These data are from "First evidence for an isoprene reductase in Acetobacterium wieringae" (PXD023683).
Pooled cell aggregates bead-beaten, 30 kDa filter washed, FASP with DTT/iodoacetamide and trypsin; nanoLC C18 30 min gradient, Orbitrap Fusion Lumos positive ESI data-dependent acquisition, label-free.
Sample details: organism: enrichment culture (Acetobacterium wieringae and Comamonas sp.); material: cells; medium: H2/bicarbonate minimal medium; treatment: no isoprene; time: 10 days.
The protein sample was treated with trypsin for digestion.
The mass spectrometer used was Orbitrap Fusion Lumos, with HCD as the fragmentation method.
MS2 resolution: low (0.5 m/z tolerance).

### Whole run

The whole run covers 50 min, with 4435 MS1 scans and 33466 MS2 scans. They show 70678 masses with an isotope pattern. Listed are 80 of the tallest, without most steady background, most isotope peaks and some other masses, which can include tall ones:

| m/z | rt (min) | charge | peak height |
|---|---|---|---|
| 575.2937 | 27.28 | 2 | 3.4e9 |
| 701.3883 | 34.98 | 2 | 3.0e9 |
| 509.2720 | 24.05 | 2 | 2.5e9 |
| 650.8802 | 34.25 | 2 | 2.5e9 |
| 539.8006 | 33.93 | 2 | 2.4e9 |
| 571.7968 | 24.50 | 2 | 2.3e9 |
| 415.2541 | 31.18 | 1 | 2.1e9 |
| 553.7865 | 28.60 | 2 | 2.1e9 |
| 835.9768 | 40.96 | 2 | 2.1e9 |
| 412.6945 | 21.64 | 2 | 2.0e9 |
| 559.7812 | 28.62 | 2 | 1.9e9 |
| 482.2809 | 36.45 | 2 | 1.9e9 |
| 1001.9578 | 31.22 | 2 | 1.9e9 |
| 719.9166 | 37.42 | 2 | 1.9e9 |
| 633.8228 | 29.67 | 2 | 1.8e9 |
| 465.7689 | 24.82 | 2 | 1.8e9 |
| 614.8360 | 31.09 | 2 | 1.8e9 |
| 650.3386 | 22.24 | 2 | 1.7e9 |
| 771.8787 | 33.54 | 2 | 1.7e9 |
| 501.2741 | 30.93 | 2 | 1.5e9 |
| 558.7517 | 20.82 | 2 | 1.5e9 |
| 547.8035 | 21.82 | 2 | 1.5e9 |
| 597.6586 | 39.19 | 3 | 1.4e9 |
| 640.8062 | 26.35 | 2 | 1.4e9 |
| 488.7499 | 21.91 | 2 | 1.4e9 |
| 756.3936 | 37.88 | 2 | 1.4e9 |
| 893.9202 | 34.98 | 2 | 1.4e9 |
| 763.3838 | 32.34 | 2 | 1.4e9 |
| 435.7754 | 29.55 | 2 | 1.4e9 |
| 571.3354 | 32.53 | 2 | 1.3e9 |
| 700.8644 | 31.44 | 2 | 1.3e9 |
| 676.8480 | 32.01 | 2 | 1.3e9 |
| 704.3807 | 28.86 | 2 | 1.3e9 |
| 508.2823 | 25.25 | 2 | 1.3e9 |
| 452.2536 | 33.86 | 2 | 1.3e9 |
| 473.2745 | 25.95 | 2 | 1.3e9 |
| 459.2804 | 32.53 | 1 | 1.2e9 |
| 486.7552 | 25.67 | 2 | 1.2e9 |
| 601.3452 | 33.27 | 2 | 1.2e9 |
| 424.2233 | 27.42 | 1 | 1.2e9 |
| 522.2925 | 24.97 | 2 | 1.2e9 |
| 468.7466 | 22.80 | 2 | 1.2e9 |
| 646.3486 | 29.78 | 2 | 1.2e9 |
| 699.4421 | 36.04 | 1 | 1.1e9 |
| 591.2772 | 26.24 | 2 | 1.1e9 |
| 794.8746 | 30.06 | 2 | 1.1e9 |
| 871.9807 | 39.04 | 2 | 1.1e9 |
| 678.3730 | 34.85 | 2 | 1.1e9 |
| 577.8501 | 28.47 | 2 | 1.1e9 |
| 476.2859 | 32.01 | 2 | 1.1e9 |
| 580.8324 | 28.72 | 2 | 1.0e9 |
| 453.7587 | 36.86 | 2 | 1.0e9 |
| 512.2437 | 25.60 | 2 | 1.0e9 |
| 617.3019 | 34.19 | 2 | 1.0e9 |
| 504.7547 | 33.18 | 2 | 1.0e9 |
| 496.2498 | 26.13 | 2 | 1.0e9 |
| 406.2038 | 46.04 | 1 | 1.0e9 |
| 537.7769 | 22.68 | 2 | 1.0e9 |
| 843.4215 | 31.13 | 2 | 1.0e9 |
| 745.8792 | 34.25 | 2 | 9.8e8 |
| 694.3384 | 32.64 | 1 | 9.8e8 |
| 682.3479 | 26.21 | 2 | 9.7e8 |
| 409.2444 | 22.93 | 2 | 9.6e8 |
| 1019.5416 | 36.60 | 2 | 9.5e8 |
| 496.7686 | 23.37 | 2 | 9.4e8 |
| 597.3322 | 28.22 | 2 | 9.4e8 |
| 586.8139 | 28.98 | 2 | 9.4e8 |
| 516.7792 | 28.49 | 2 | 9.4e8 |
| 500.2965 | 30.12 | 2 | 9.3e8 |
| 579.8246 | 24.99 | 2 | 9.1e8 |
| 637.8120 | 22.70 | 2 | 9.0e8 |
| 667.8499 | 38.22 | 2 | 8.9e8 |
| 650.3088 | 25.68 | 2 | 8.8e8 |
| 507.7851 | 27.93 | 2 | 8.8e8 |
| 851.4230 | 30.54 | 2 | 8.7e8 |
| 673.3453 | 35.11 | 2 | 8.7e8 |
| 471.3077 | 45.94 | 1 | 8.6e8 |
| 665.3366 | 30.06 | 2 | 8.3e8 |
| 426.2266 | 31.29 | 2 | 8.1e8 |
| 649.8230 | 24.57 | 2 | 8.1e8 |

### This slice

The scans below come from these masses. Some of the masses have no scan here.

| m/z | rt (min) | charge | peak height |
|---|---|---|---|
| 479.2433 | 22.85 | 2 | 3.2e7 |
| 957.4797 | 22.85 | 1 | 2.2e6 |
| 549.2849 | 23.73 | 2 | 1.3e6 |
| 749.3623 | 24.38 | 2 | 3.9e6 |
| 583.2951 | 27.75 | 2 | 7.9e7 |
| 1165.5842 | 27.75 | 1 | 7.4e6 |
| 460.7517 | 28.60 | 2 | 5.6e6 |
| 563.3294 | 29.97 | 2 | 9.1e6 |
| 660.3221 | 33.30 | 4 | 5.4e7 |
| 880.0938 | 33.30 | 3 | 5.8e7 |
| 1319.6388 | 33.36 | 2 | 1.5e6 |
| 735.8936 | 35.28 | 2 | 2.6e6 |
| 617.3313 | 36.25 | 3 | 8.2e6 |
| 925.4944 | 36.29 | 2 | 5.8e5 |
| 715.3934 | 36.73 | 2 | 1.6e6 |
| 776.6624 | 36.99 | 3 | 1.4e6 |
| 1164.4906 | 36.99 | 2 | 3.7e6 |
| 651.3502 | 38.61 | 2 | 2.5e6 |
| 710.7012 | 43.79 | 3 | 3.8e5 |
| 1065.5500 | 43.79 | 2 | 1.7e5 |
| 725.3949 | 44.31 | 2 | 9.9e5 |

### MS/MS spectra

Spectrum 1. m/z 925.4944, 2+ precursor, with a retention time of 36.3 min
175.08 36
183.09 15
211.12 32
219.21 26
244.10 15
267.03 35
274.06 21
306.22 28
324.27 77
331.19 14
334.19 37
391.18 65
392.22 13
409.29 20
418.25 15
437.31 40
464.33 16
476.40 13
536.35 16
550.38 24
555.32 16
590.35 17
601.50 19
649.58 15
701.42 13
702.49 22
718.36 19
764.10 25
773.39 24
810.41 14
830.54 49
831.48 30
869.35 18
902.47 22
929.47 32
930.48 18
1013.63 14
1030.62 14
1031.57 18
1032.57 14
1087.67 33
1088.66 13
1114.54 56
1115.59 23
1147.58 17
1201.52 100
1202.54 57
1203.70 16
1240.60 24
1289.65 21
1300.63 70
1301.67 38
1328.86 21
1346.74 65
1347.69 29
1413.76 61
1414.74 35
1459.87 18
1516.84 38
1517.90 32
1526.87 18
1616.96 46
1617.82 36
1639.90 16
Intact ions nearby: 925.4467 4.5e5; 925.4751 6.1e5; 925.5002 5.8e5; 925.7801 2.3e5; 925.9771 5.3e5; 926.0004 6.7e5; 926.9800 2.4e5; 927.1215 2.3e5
Leading candidate: IPLILVSPDEHQGEFR
Conf.: firm
Competing matches: nothing close
What each peak is:
175.08  y1
773.39  y6
902.47  y7
1114.54  y9
1201.52  y10
601.50  y10++
1300.63  y11
1413.76  y12
1526.87  y13
764.10  y13++
1639.90  y14
211.12  b2
324.27  b3
437.31  b4
550.38  b5
649.58  b6
306.22  b3-H2O
718.36  b7-H2O
183.09  a2
409.29  a4
1115.59  y9 iso1
1202.54  y10 iso1
1301.67  y11 iso1
1414.74  y12 iso1

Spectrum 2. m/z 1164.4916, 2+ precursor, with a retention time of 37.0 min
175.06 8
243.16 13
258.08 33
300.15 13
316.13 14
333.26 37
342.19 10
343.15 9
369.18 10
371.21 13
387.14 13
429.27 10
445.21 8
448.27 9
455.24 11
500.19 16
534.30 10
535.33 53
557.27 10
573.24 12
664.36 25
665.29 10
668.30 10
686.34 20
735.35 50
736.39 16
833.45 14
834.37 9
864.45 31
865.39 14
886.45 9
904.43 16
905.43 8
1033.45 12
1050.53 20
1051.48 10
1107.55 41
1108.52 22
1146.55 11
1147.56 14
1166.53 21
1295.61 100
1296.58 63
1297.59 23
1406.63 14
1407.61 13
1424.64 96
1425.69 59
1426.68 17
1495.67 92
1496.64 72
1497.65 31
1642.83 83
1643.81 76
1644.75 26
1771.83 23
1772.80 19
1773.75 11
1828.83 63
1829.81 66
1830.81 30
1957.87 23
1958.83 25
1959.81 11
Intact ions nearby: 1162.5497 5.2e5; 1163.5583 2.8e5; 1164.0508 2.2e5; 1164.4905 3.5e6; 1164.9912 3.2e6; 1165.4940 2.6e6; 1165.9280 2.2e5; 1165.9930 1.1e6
Leading candidate: AGELEGEFAEMGGWEAESDASR
Conf.: firm
Competing matches: nothing close
What each peak is:
175.06  y1
333.26  y3
448.27  y4
535.33  y5
664.36  y6
735.35  y7
864.45  y8
1050.53  y9
1107.55  y10
1295.61  y12
1424.64  y13
1495.67  y14
1642.83  y15
1771.83  y16
1828.83  y17
1957.87  y18
258.08  b3
371.21  b4
500.19  b5
557.27  b6
686.34  b7
833.45  b8
904.43  b9
1147.56  y11-NH3
1406.63  y13-H2O
668.30  b7-H2O
886.45  b9-H2O
1033.45  b10 or y9-NH3
1146.55  b11-H2O or y11-H2O
665.29  y6 iso1
736.39  y7 iso1
834.37  b8 iso1
865.39  y8 iso1
905.43  b9 iso1
1051.48  y9 iso1
1108.52  y10 iso1
1296.58  y12 iso1
1425.69  y13 iso1
1496.64  y14 iso1
1643.81  y15 iso1
1772.80  y16 iso1
1829.81  y17 iso1
1958.83  y18 iso1

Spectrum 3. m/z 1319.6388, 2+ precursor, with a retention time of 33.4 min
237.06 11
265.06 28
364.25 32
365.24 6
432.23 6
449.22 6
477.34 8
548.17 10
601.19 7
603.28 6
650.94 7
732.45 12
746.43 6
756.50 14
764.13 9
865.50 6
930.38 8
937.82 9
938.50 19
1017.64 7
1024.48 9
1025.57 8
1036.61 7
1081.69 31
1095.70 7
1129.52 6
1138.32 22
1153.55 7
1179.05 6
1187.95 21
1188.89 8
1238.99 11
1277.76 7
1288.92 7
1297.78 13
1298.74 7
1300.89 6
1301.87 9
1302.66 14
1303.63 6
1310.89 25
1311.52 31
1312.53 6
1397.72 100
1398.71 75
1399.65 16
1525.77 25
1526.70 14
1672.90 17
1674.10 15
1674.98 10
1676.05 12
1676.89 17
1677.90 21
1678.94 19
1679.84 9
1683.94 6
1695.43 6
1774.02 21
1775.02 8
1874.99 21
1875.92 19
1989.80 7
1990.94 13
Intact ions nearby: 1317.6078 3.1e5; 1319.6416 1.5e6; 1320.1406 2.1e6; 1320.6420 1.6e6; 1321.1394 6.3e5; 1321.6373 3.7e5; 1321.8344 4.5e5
Leading candidate: TYVIATDTTFKPFEYENEKGER
Conf.: firm
Competing matches: nothing close
What each peak is:
732.45  y6
1024.48  y8
1153.55  y9
1397.72  y11
1525.77  y12
1672.90  y13
1774.02  y14
1874.99  y15
1081.69  y18++
1138.32  y19++
1187.95  y20++
265.06  b2
364.25  b3
477.34  b4
865.50  b8
746.43  b7-H2O
1095.70  b10-H2O
237.06  a2
449.22  a4
1310.89  prec-H2O++
1311.52  prec-NH3++
365.24  b3 iso1
1398.71  y11 iso1
1526.70  y12 iso1
1674.10  y13 iso1
1775.02  y14 iso1
1875.92  y15 iso1

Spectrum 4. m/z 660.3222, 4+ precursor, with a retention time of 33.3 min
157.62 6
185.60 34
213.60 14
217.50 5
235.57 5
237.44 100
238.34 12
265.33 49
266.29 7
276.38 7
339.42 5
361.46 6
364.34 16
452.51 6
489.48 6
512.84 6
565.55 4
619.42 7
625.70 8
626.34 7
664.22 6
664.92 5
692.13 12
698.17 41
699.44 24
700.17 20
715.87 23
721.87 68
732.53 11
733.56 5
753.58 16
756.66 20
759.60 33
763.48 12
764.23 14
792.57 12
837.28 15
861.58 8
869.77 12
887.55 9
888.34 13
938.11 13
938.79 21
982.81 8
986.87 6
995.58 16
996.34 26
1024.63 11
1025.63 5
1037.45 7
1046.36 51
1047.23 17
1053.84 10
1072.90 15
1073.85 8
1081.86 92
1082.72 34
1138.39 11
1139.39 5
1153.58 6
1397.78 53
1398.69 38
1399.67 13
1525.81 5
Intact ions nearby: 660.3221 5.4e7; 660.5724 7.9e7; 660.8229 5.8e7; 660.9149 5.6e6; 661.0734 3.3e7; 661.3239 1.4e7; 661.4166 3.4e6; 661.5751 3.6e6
The same neutral mass as scan 3, at another charge and at about the same time. Shared peaks include scan 3's b3, y6, y8, y9, y11, y12, y18++ and y19++.
Leading candidate: TYVIATDTTFKPFEYENEKGER
Conf.: firm
Competing matches: nothing close
What each peak is:
361.46  y3
489.48  y4
732.53  y6
861.58  y7
1024.63  y8
512.84  y8++
1153.58  y9
1397.78  y11
699.44  y11++
1525.81  y12
763.48  y12++
837.28  y13++
887.55  y14++
938.11  y15++
995.58  y16++
664.22  y16+++
1046.36  y17++
1081.86  y18++
1138.39  y19++
265.33  b2
364.34  b3
1072.90  y18-H2O++
237.44  a2
733.56  y6 iso1
1025.63  y8 iso1
1398.69  y11 iso1

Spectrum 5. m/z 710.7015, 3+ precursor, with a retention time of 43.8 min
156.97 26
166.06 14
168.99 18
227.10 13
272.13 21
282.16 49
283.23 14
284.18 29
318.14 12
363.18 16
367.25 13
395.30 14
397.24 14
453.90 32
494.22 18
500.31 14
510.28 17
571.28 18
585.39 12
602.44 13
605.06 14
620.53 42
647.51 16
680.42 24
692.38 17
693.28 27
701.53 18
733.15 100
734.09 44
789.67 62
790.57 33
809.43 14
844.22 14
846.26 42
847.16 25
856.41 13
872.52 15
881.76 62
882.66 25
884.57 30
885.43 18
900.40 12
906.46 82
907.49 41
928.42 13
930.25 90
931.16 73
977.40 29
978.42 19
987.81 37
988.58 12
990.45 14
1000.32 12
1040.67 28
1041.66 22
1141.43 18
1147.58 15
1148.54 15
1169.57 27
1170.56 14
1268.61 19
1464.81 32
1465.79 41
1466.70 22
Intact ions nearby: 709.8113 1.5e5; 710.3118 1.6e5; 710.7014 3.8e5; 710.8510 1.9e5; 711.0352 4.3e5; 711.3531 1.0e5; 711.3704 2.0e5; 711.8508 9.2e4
Leading candidate: no confident match

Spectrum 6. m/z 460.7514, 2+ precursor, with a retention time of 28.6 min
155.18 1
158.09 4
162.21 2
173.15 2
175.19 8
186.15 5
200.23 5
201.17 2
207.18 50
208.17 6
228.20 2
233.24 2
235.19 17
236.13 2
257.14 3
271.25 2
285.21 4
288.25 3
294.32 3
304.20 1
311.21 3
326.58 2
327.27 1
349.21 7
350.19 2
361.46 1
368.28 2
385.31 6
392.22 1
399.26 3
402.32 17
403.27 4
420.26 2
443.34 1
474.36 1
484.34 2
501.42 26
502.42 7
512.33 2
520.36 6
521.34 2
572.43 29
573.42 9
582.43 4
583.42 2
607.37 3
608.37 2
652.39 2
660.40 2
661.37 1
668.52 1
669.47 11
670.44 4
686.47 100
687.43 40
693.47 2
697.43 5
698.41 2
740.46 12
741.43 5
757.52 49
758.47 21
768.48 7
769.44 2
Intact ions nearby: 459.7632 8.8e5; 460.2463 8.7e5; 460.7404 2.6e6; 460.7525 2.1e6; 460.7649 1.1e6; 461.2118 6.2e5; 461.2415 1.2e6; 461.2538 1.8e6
Leading candidate: YANAVNIR
Conf.: firm
Competing matches: nothing close
What each peak is:
175.19  y1
288.25  y2
402.32  y3
501.42  y4
572.43  y5
686.47  y6
757.52  y7
235.19  b2
349.21  b3
158.09  y1-NH3
271.25  y2-NH3
385.31  y3-NH3
484.34  y4-NH3
669.47  y6-NH3
740.46  y7-NH3
207.18  a2
350.19  b3 iso1
573.42  y5 iso1
670.44  y6-NH3 iso1
687.43  y6 iso1
741.43  y7-NH3 iso1
758.47  y7 iso1

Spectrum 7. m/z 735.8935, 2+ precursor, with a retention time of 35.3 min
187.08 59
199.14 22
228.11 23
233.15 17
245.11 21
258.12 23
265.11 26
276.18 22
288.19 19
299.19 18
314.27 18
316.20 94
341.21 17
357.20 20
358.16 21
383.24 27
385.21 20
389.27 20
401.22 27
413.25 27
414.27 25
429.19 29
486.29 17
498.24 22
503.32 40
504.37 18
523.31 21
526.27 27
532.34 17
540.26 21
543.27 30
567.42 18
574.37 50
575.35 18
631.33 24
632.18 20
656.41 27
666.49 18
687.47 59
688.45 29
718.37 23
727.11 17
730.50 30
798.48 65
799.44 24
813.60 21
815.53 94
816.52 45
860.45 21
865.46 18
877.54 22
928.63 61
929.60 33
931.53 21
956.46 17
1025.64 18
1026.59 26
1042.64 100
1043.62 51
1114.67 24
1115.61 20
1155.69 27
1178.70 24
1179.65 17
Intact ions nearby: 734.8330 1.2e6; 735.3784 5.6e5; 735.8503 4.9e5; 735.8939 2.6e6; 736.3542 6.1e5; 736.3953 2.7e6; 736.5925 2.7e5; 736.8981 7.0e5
Leading candidate: ADELNIQLANIEK
Conf.: firm
Competing matches: nothing close
What each peak is:
276.18  y2
389.27  y3
503.32  y4
574.37  y5
687.47  y6
815.53  y7
928.63  y8
1042.64  y9
1155.69  y10
187.08  b2
316.20  b3
429.19  b4
543.27  b5
656.41  b6
486.29  y4-NH3
798.48  y7-NH3
1025.64  y9-NH3
526.27  b5-NH3
1178.70  b11-NH3
288.19  a3
401.22  a4
727.11  prec-H2O++
504.37  y4 iso1
575.35  y5 iso1
688.45  y6 iso1
799.44  y7-NH3 iso1
816.52  y7 iso1
929.60  y8 iso1
1043.62  y9 iso1
1179.65  b11-NH3 iso1

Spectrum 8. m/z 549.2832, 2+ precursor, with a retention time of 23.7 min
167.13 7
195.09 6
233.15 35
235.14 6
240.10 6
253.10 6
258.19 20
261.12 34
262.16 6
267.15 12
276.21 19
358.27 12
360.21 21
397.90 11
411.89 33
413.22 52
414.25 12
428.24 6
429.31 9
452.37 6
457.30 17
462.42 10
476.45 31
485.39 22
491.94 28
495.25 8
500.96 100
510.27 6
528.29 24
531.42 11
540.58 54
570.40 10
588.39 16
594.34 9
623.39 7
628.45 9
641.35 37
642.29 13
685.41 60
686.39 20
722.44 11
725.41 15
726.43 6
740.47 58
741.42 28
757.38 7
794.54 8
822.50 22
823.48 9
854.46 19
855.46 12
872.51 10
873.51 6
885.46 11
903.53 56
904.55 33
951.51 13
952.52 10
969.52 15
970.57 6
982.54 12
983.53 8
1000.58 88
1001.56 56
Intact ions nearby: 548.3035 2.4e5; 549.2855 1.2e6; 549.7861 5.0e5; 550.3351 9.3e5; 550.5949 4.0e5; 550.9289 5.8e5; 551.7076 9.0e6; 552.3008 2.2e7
Leading candidate: PPYVIDHEK
Conf.: firm
Competing matches: nothing close
What each peak is:
276.21  y2
413.22  y3
528.29  y4
641.35  y5
740.47  y6
903.53  y7
452.37  y7++
1000.58  y8
500.96  y8++
195.09  b2
358.27  b3
457.30  b4
570.40  b5
685.41  b6
822.50  b7
411.89  b7++
951.51  b8
476.45  b8++
258.19  y2-H2O
510.27  y4-H2O
623.39  y5-H2O
722.44  y6-H2O
885.46  y7-H2O
982.54  y8-H2O
167.13  a2
429.31  a4
794.54  a7
540.58  prec-H2O++
414.25  y3 iso1
642.29  y5 iso1
686.39  b6 iso1
741.42  y6 iso1
823.48  b7 iso1
904.55  y7 iso1
952.52  b8 iso1
1001.56  y8 iso1

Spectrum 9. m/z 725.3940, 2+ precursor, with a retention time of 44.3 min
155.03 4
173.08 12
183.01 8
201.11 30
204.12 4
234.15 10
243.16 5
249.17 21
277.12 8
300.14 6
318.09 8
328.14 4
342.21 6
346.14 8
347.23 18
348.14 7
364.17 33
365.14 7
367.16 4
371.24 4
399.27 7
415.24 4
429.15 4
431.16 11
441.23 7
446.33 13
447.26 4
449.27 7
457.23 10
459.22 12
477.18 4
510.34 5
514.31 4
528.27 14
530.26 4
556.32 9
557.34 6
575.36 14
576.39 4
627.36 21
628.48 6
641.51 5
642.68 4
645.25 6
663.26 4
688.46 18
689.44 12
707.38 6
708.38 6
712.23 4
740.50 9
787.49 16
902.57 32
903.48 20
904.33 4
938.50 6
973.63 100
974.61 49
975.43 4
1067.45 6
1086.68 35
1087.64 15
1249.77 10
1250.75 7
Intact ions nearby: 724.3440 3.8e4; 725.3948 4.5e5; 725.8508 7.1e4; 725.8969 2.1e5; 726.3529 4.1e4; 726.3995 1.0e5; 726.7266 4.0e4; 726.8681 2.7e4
Leading candidate: EAYIADVIEVLSK
Conf.: firm
Competing matches: nothing close
What each peak is:
234.15  y2
347.23  y3
446.33  y4
575.36  y5
688.46  y6
787.49  y7
902.57  y8
973.63  y9
1086.68  y10
1249.77  y11
201.11  b2
364.17  b3
477.18  b4
663.26  b6
183.01  b2-H2O
346.14  b3-H2O
459.22  b4-H2O
530.26  b5-H2O
645.25  b6-H2O
173.08  a2
449.27  a4
365.14  b3 iso1
447.26  y4 iso1
576.39  y5 iso1
903.48  y8 iso1
974.61  y9 iso1
1087.64  y10 iso1
1250.75  y11 iso1

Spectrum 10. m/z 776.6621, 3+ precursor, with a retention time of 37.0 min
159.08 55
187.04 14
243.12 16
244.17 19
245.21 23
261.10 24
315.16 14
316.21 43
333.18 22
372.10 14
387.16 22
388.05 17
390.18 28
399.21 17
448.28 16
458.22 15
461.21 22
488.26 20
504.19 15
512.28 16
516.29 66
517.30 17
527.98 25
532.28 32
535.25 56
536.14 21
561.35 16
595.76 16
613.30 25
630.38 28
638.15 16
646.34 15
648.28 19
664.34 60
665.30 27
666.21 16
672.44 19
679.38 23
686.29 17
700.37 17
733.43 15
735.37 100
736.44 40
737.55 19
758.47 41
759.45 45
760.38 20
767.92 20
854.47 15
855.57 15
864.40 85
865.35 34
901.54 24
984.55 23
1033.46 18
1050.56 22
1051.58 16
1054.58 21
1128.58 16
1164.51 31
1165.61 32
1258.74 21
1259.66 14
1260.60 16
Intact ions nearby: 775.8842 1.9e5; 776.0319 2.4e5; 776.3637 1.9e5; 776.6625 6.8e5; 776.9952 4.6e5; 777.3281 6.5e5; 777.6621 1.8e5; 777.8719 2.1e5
The same neutral mass as scan 2, in a different charge state and at about the same time. Recurring here: scan 2's b7, y3, y4, y5, y6, y7, y8 and y9.
Leading candidate: AGELEGEFAEMGGWEAESDASR
Conf.: firm
Competing matches: nothing close
What each peak is:
333.18  y3
448.28  y4
535.25  y5
664.34  y6
735.37  y7
864.40  y8
1050.56  y9
648.28  y12++
686.29  b7
1033.46  b10
244.17  y2-H2O
315.16  y3-H2O
316.21  y3-NH3
646.34  y6-H2O
1164.51  y11 or b11
159.08  imm W
536.14  y5 iso1
665.30  y6 iso1
736.44  y7 iso1
865.35  y8 iso1
1051.58  y9 iso1

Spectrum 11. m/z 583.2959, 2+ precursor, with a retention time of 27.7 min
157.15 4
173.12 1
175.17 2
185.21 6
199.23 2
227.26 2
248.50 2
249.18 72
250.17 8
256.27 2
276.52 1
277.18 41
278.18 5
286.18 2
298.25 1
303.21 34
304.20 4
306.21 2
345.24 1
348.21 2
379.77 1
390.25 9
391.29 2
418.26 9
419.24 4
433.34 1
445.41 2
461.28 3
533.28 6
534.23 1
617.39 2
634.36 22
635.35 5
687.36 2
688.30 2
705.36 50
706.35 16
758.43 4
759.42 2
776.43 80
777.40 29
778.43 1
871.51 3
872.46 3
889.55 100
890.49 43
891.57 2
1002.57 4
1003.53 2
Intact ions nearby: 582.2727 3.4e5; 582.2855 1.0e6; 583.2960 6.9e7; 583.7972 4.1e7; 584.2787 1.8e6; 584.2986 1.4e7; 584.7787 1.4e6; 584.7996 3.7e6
Leading candidate: YIIAATDDQR
Conf.: firm
Competing matches: nothing close
What each peak is:
175.17  y1
303.21  y2
418.26  y3
533.28  y4
634.36  y5
705.36  y6
776.43  y7
889.55  y8
1002.57  y9
277.18  b2
390.25  b3
461.28  b4
157.15  y1-H2O
687.36  y6-H2O
758.43  y7-H2O
871.51  y8-H2O
249.18  a2
391.29  b3 iso1
534.23  y4 iso1
635.35  y5 iso1
706.35  y6 iso1
777.40  y7 iso1
890.49  y8 iso1
1003.53  y9 iso1

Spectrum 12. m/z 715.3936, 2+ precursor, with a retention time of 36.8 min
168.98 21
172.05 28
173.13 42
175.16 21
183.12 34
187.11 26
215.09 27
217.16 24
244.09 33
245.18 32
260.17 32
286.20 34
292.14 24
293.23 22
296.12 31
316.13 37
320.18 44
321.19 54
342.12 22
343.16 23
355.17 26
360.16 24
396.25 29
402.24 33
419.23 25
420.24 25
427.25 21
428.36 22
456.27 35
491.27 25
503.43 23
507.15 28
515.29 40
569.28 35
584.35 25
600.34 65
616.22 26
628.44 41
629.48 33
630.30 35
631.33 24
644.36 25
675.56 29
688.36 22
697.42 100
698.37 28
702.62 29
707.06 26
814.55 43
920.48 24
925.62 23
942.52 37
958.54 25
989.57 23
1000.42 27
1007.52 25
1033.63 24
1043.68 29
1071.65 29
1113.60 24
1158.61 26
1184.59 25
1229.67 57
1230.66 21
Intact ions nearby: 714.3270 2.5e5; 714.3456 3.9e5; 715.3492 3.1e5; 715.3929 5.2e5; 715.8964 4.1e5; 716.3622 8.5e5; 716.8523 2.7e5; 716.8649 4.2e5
Leading candidate: VTADTQWLLINR
Conf.: firm
Competing matches: nothing close
What each peak is:
175.16  y1
402.24  y3
515.29  y4
628.44  y5
814.55  y6
942.52  y7
1043.68  y8
1158.61  y9
1229.67  y10
616.22  b6
183.12  b2-H2O
173.13  a2
244.09  a3
1113.60  a10
1230.66  y10 iso1

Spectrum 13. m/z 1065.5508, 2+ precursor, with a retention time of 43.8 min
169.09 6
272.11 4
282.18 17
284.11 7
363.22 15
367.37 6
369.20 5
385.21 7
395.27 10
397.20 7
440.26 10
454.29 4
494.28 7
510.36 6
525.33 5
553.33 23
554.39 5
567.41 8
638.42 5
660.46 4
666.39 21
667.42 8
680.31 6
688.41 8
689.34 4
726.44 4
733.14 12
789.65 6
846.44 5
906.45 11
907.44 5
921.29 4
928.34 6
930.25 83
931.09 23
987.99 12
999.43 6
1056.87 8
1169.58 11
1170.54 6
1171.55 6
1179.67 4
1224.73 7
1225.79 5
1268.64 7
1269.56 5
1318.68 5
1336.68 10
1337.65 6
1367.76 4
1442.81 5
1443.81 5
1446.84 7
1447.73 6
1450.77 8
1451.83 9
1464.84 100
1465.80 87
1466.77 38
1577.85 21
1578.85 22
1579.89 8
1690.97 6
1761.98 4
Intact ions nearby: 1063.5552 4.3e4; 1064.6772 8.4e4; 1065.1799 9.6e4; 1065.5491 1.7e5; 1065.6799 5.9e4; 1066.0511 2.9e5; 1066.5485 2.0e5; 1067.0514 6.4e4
Leading candidate: GVDPALLPVVGIAPEWMSEK with a sodium ion in place of a proton (+21.982 Da) (unlocalised)
Conf.: good
Competing matches: nothing close
What each peak is:
363.22  y3
494.28  y4
680.31  y5
928.34  y7
999.43  y8
1169.58  y10
1268.64  y11
1367.76  y12
1464.84  y13
733.14  y13++
1577.85  y14
789.65  y14++
1690.97  y15
1761.98  y16
930.25  y17++
987.99  y18++
272.11  b3
369.20  b4
440.26  b5
553.33  b6
666.39  b7
1450.77  b15
1446.84  y13-H2O
525.33  a6
638.42  a7
1056.87  prec-H2O++
554.39  b6 iso1
667.42  b7 iso1
1170.54  y10 iso1
1269.56  y11 iso1
1451.83  b15 iso1
1465.80  y13 iso1
1578.85  y14 iso1

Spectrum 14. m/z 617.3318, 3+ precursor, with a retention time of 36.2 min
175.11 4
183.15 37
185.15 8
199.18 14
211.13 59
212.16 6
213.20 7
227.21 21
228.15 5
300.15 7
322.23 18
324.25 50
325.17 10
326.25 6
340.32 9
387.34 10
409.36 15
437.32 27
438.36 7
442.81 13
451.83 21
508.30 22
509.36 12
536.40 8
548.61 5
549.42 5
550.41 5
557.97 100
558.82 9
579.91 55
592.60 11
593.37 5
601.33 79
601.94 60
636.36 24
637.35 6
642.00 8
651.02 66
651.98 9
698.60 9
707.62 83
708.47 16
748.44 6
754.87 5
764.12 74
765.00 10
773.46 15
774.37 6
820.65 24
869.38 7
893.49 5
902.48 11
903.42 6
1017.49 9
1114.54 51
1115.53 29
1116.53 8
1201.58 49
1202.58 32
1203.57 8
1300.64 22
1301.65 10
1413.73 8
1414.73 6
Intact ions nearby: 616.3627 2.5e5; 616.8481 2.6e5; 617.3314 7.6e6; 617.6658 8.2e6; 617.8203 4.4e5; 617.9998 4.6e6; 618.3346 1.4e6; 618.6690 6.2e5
The same neutral mass as scan 1, at another charge and at about the same time. Shared peaks include that scan's y6, y7, y9, y10, y10++, y11, y12 and y13++.
Leading candidate: IPLILVSPDEHQGEFR
Conf.: firm
Competing matches: nothing close
What each peak is:
175.11  y1
322.23  y2
508.30  y4
636.36  y5
773.46  y6
387.34  y6++
902.48  y7
451.83  y7++
1017.49  y8
1114.54  y9
557.97  y9++
1201.58  y10
601.33  y10++
1300.64  y11
651.02  y11++
1413.73  y12
707.62  y12++
764.12  y13++
820.65  y14++
579.91  y15+++
211.13  b2
324.25  b3
437.32  b4
642.00  y11-H2O++
698.60  y12-H2O++
754.87  y13-H2O++
183.15  a2
409.36  a4
438.36  b4 iso1
637.35  y5 iso1
774.37  y6 iso1
903.42  y7 iso1
1115.53  y9 iso1
1202.58  y10 iso1
1301.65  y11 iso1
1414.73  y12 iso1

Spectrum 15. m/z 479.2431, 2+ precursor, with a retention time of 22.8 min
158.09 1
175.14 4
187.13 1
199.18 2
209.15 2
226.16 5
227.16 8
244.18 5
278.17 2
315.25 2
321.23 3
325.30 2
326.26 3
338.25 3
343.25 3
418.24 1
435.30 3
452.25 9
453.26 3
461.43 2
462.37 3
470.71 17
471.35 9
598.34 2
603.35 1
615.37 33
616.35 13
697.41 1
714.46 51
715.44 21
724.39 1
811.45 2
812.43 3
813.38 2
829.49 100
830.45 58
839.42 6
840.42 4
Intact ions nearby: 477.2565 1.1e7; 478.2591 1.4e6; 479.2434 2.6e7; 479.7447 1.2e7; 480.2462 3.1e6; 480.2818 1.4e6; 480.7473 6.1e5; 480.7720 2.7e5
Leading candidate: KDVYNYR
Conf.: firm
Competing matches: nothing close
What each peak is:
175.14  y1
338.25  y2
452.25  y3
615.37  y4
714.46  y5
829.49  y6
244.18  b2
343.25  b3
321.23  y2-NH3
435.30  y3-NH3
598.34  y4-NH3
811.45  y6-H2O
812.43  y6-NH3
226.16  b2-H2O
227.16  b2-NH3
326.26  b3-NH3
603.35  b5-NH3
315.25  a3
453.26  y3 iso1
616.35  y4 iso1
715.44  y5 iso1
813.38  y6-NH3 iso1
830.45  y6 iso1

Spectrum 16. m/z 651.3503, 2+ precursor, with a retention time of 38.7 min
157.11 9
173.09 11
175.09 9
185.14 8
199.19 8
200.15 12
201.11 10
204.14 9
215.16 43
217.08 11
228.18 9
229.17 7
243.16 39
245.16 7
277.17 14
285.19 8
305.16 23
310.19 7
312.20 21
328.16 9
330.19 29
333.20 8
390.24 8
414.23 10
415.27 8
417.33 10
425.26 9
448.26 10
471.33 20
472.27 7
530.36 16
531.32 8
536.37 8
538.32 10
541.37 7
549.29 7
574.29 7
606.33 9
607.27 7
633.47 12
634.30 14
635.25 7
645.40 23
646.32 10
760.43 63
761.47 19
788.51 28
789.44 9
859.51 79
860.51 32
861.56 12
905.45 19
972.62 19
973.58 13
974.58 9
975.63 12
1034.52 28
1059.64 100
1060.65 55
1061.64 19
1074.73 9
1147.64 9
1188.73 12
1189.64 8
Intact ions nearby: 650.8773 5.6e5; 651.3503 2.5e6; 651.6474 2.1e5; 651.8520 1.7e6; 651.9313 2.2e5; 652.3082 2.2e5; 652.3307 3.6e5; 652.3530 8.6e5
Leading candidate: LESLVDDLIER
Conf.: firm
Competing matches: nothing close
What each peak is:
175.09  y1
417.33  y3
530.36  y4
645.40  y5
760.43  y6
859.51  y7
972.62  y8
1059.64  y9
1188.73  y10
243.16  b2
330.19  b3
157.11  y1-H2O
312.20  b3-H2O
425.26  b4-H2O
215.16  a2
646.32  y5 iso1
761.47  y6 iso1
860.51  y7 iso1
973.58  y8 iso1
1060.65  y9 iso1
1189.64  y10 iso1

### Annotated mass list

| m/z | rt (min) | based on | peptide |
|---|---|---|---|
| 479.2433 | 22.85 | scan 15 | KDVYNYR |
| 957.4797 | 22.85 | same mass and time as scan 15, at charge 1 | KDVYNYR |
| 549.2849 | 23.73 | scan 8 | PPYVIDHEK |
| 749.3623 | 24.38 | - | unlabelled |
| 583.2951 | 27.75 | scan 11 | YIIAATDDQR |
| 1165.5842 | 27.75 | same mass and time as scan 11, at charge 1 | YIIAATDDQR |
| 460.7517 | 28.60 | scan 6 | YANAVNIR |
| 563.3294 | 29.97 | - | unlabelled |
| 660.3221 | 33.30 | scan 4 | TYVIATDTTFKPFEYENEKGER |
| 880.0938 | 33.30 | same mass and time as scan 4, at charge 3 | TYVIATDTTFKPFEYENEKGER |
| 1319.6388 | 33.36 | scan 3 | TYVIATDTTFKPFEYENEKGER |
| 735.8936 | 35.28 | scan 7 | ADELNIQLANIEK |
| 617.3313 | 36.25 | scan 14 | IPLILVSPDEHQGEFR |
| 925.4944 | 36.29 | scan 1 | IPLILVSPDEHQGEFR |
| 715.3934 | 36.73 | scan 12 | VTADTQWLLINR |
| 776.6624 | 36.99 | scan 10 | AGELEGEFAEMGGWEAESDASR |
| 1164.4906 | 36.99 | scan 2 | AGELEGEFAEMGGWEAESDASR |
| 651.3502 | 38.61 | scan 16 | LESLVDDLIER |
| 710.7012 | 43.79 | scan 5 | unlabelled |
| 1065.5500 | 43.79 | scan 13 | GVDPALLPVVGIAPEWMSEK with a sodium ion in place of a proton (+21.982 Da); the site is not settled |
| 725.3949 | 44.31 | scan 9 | EAYIADVIEVLSK |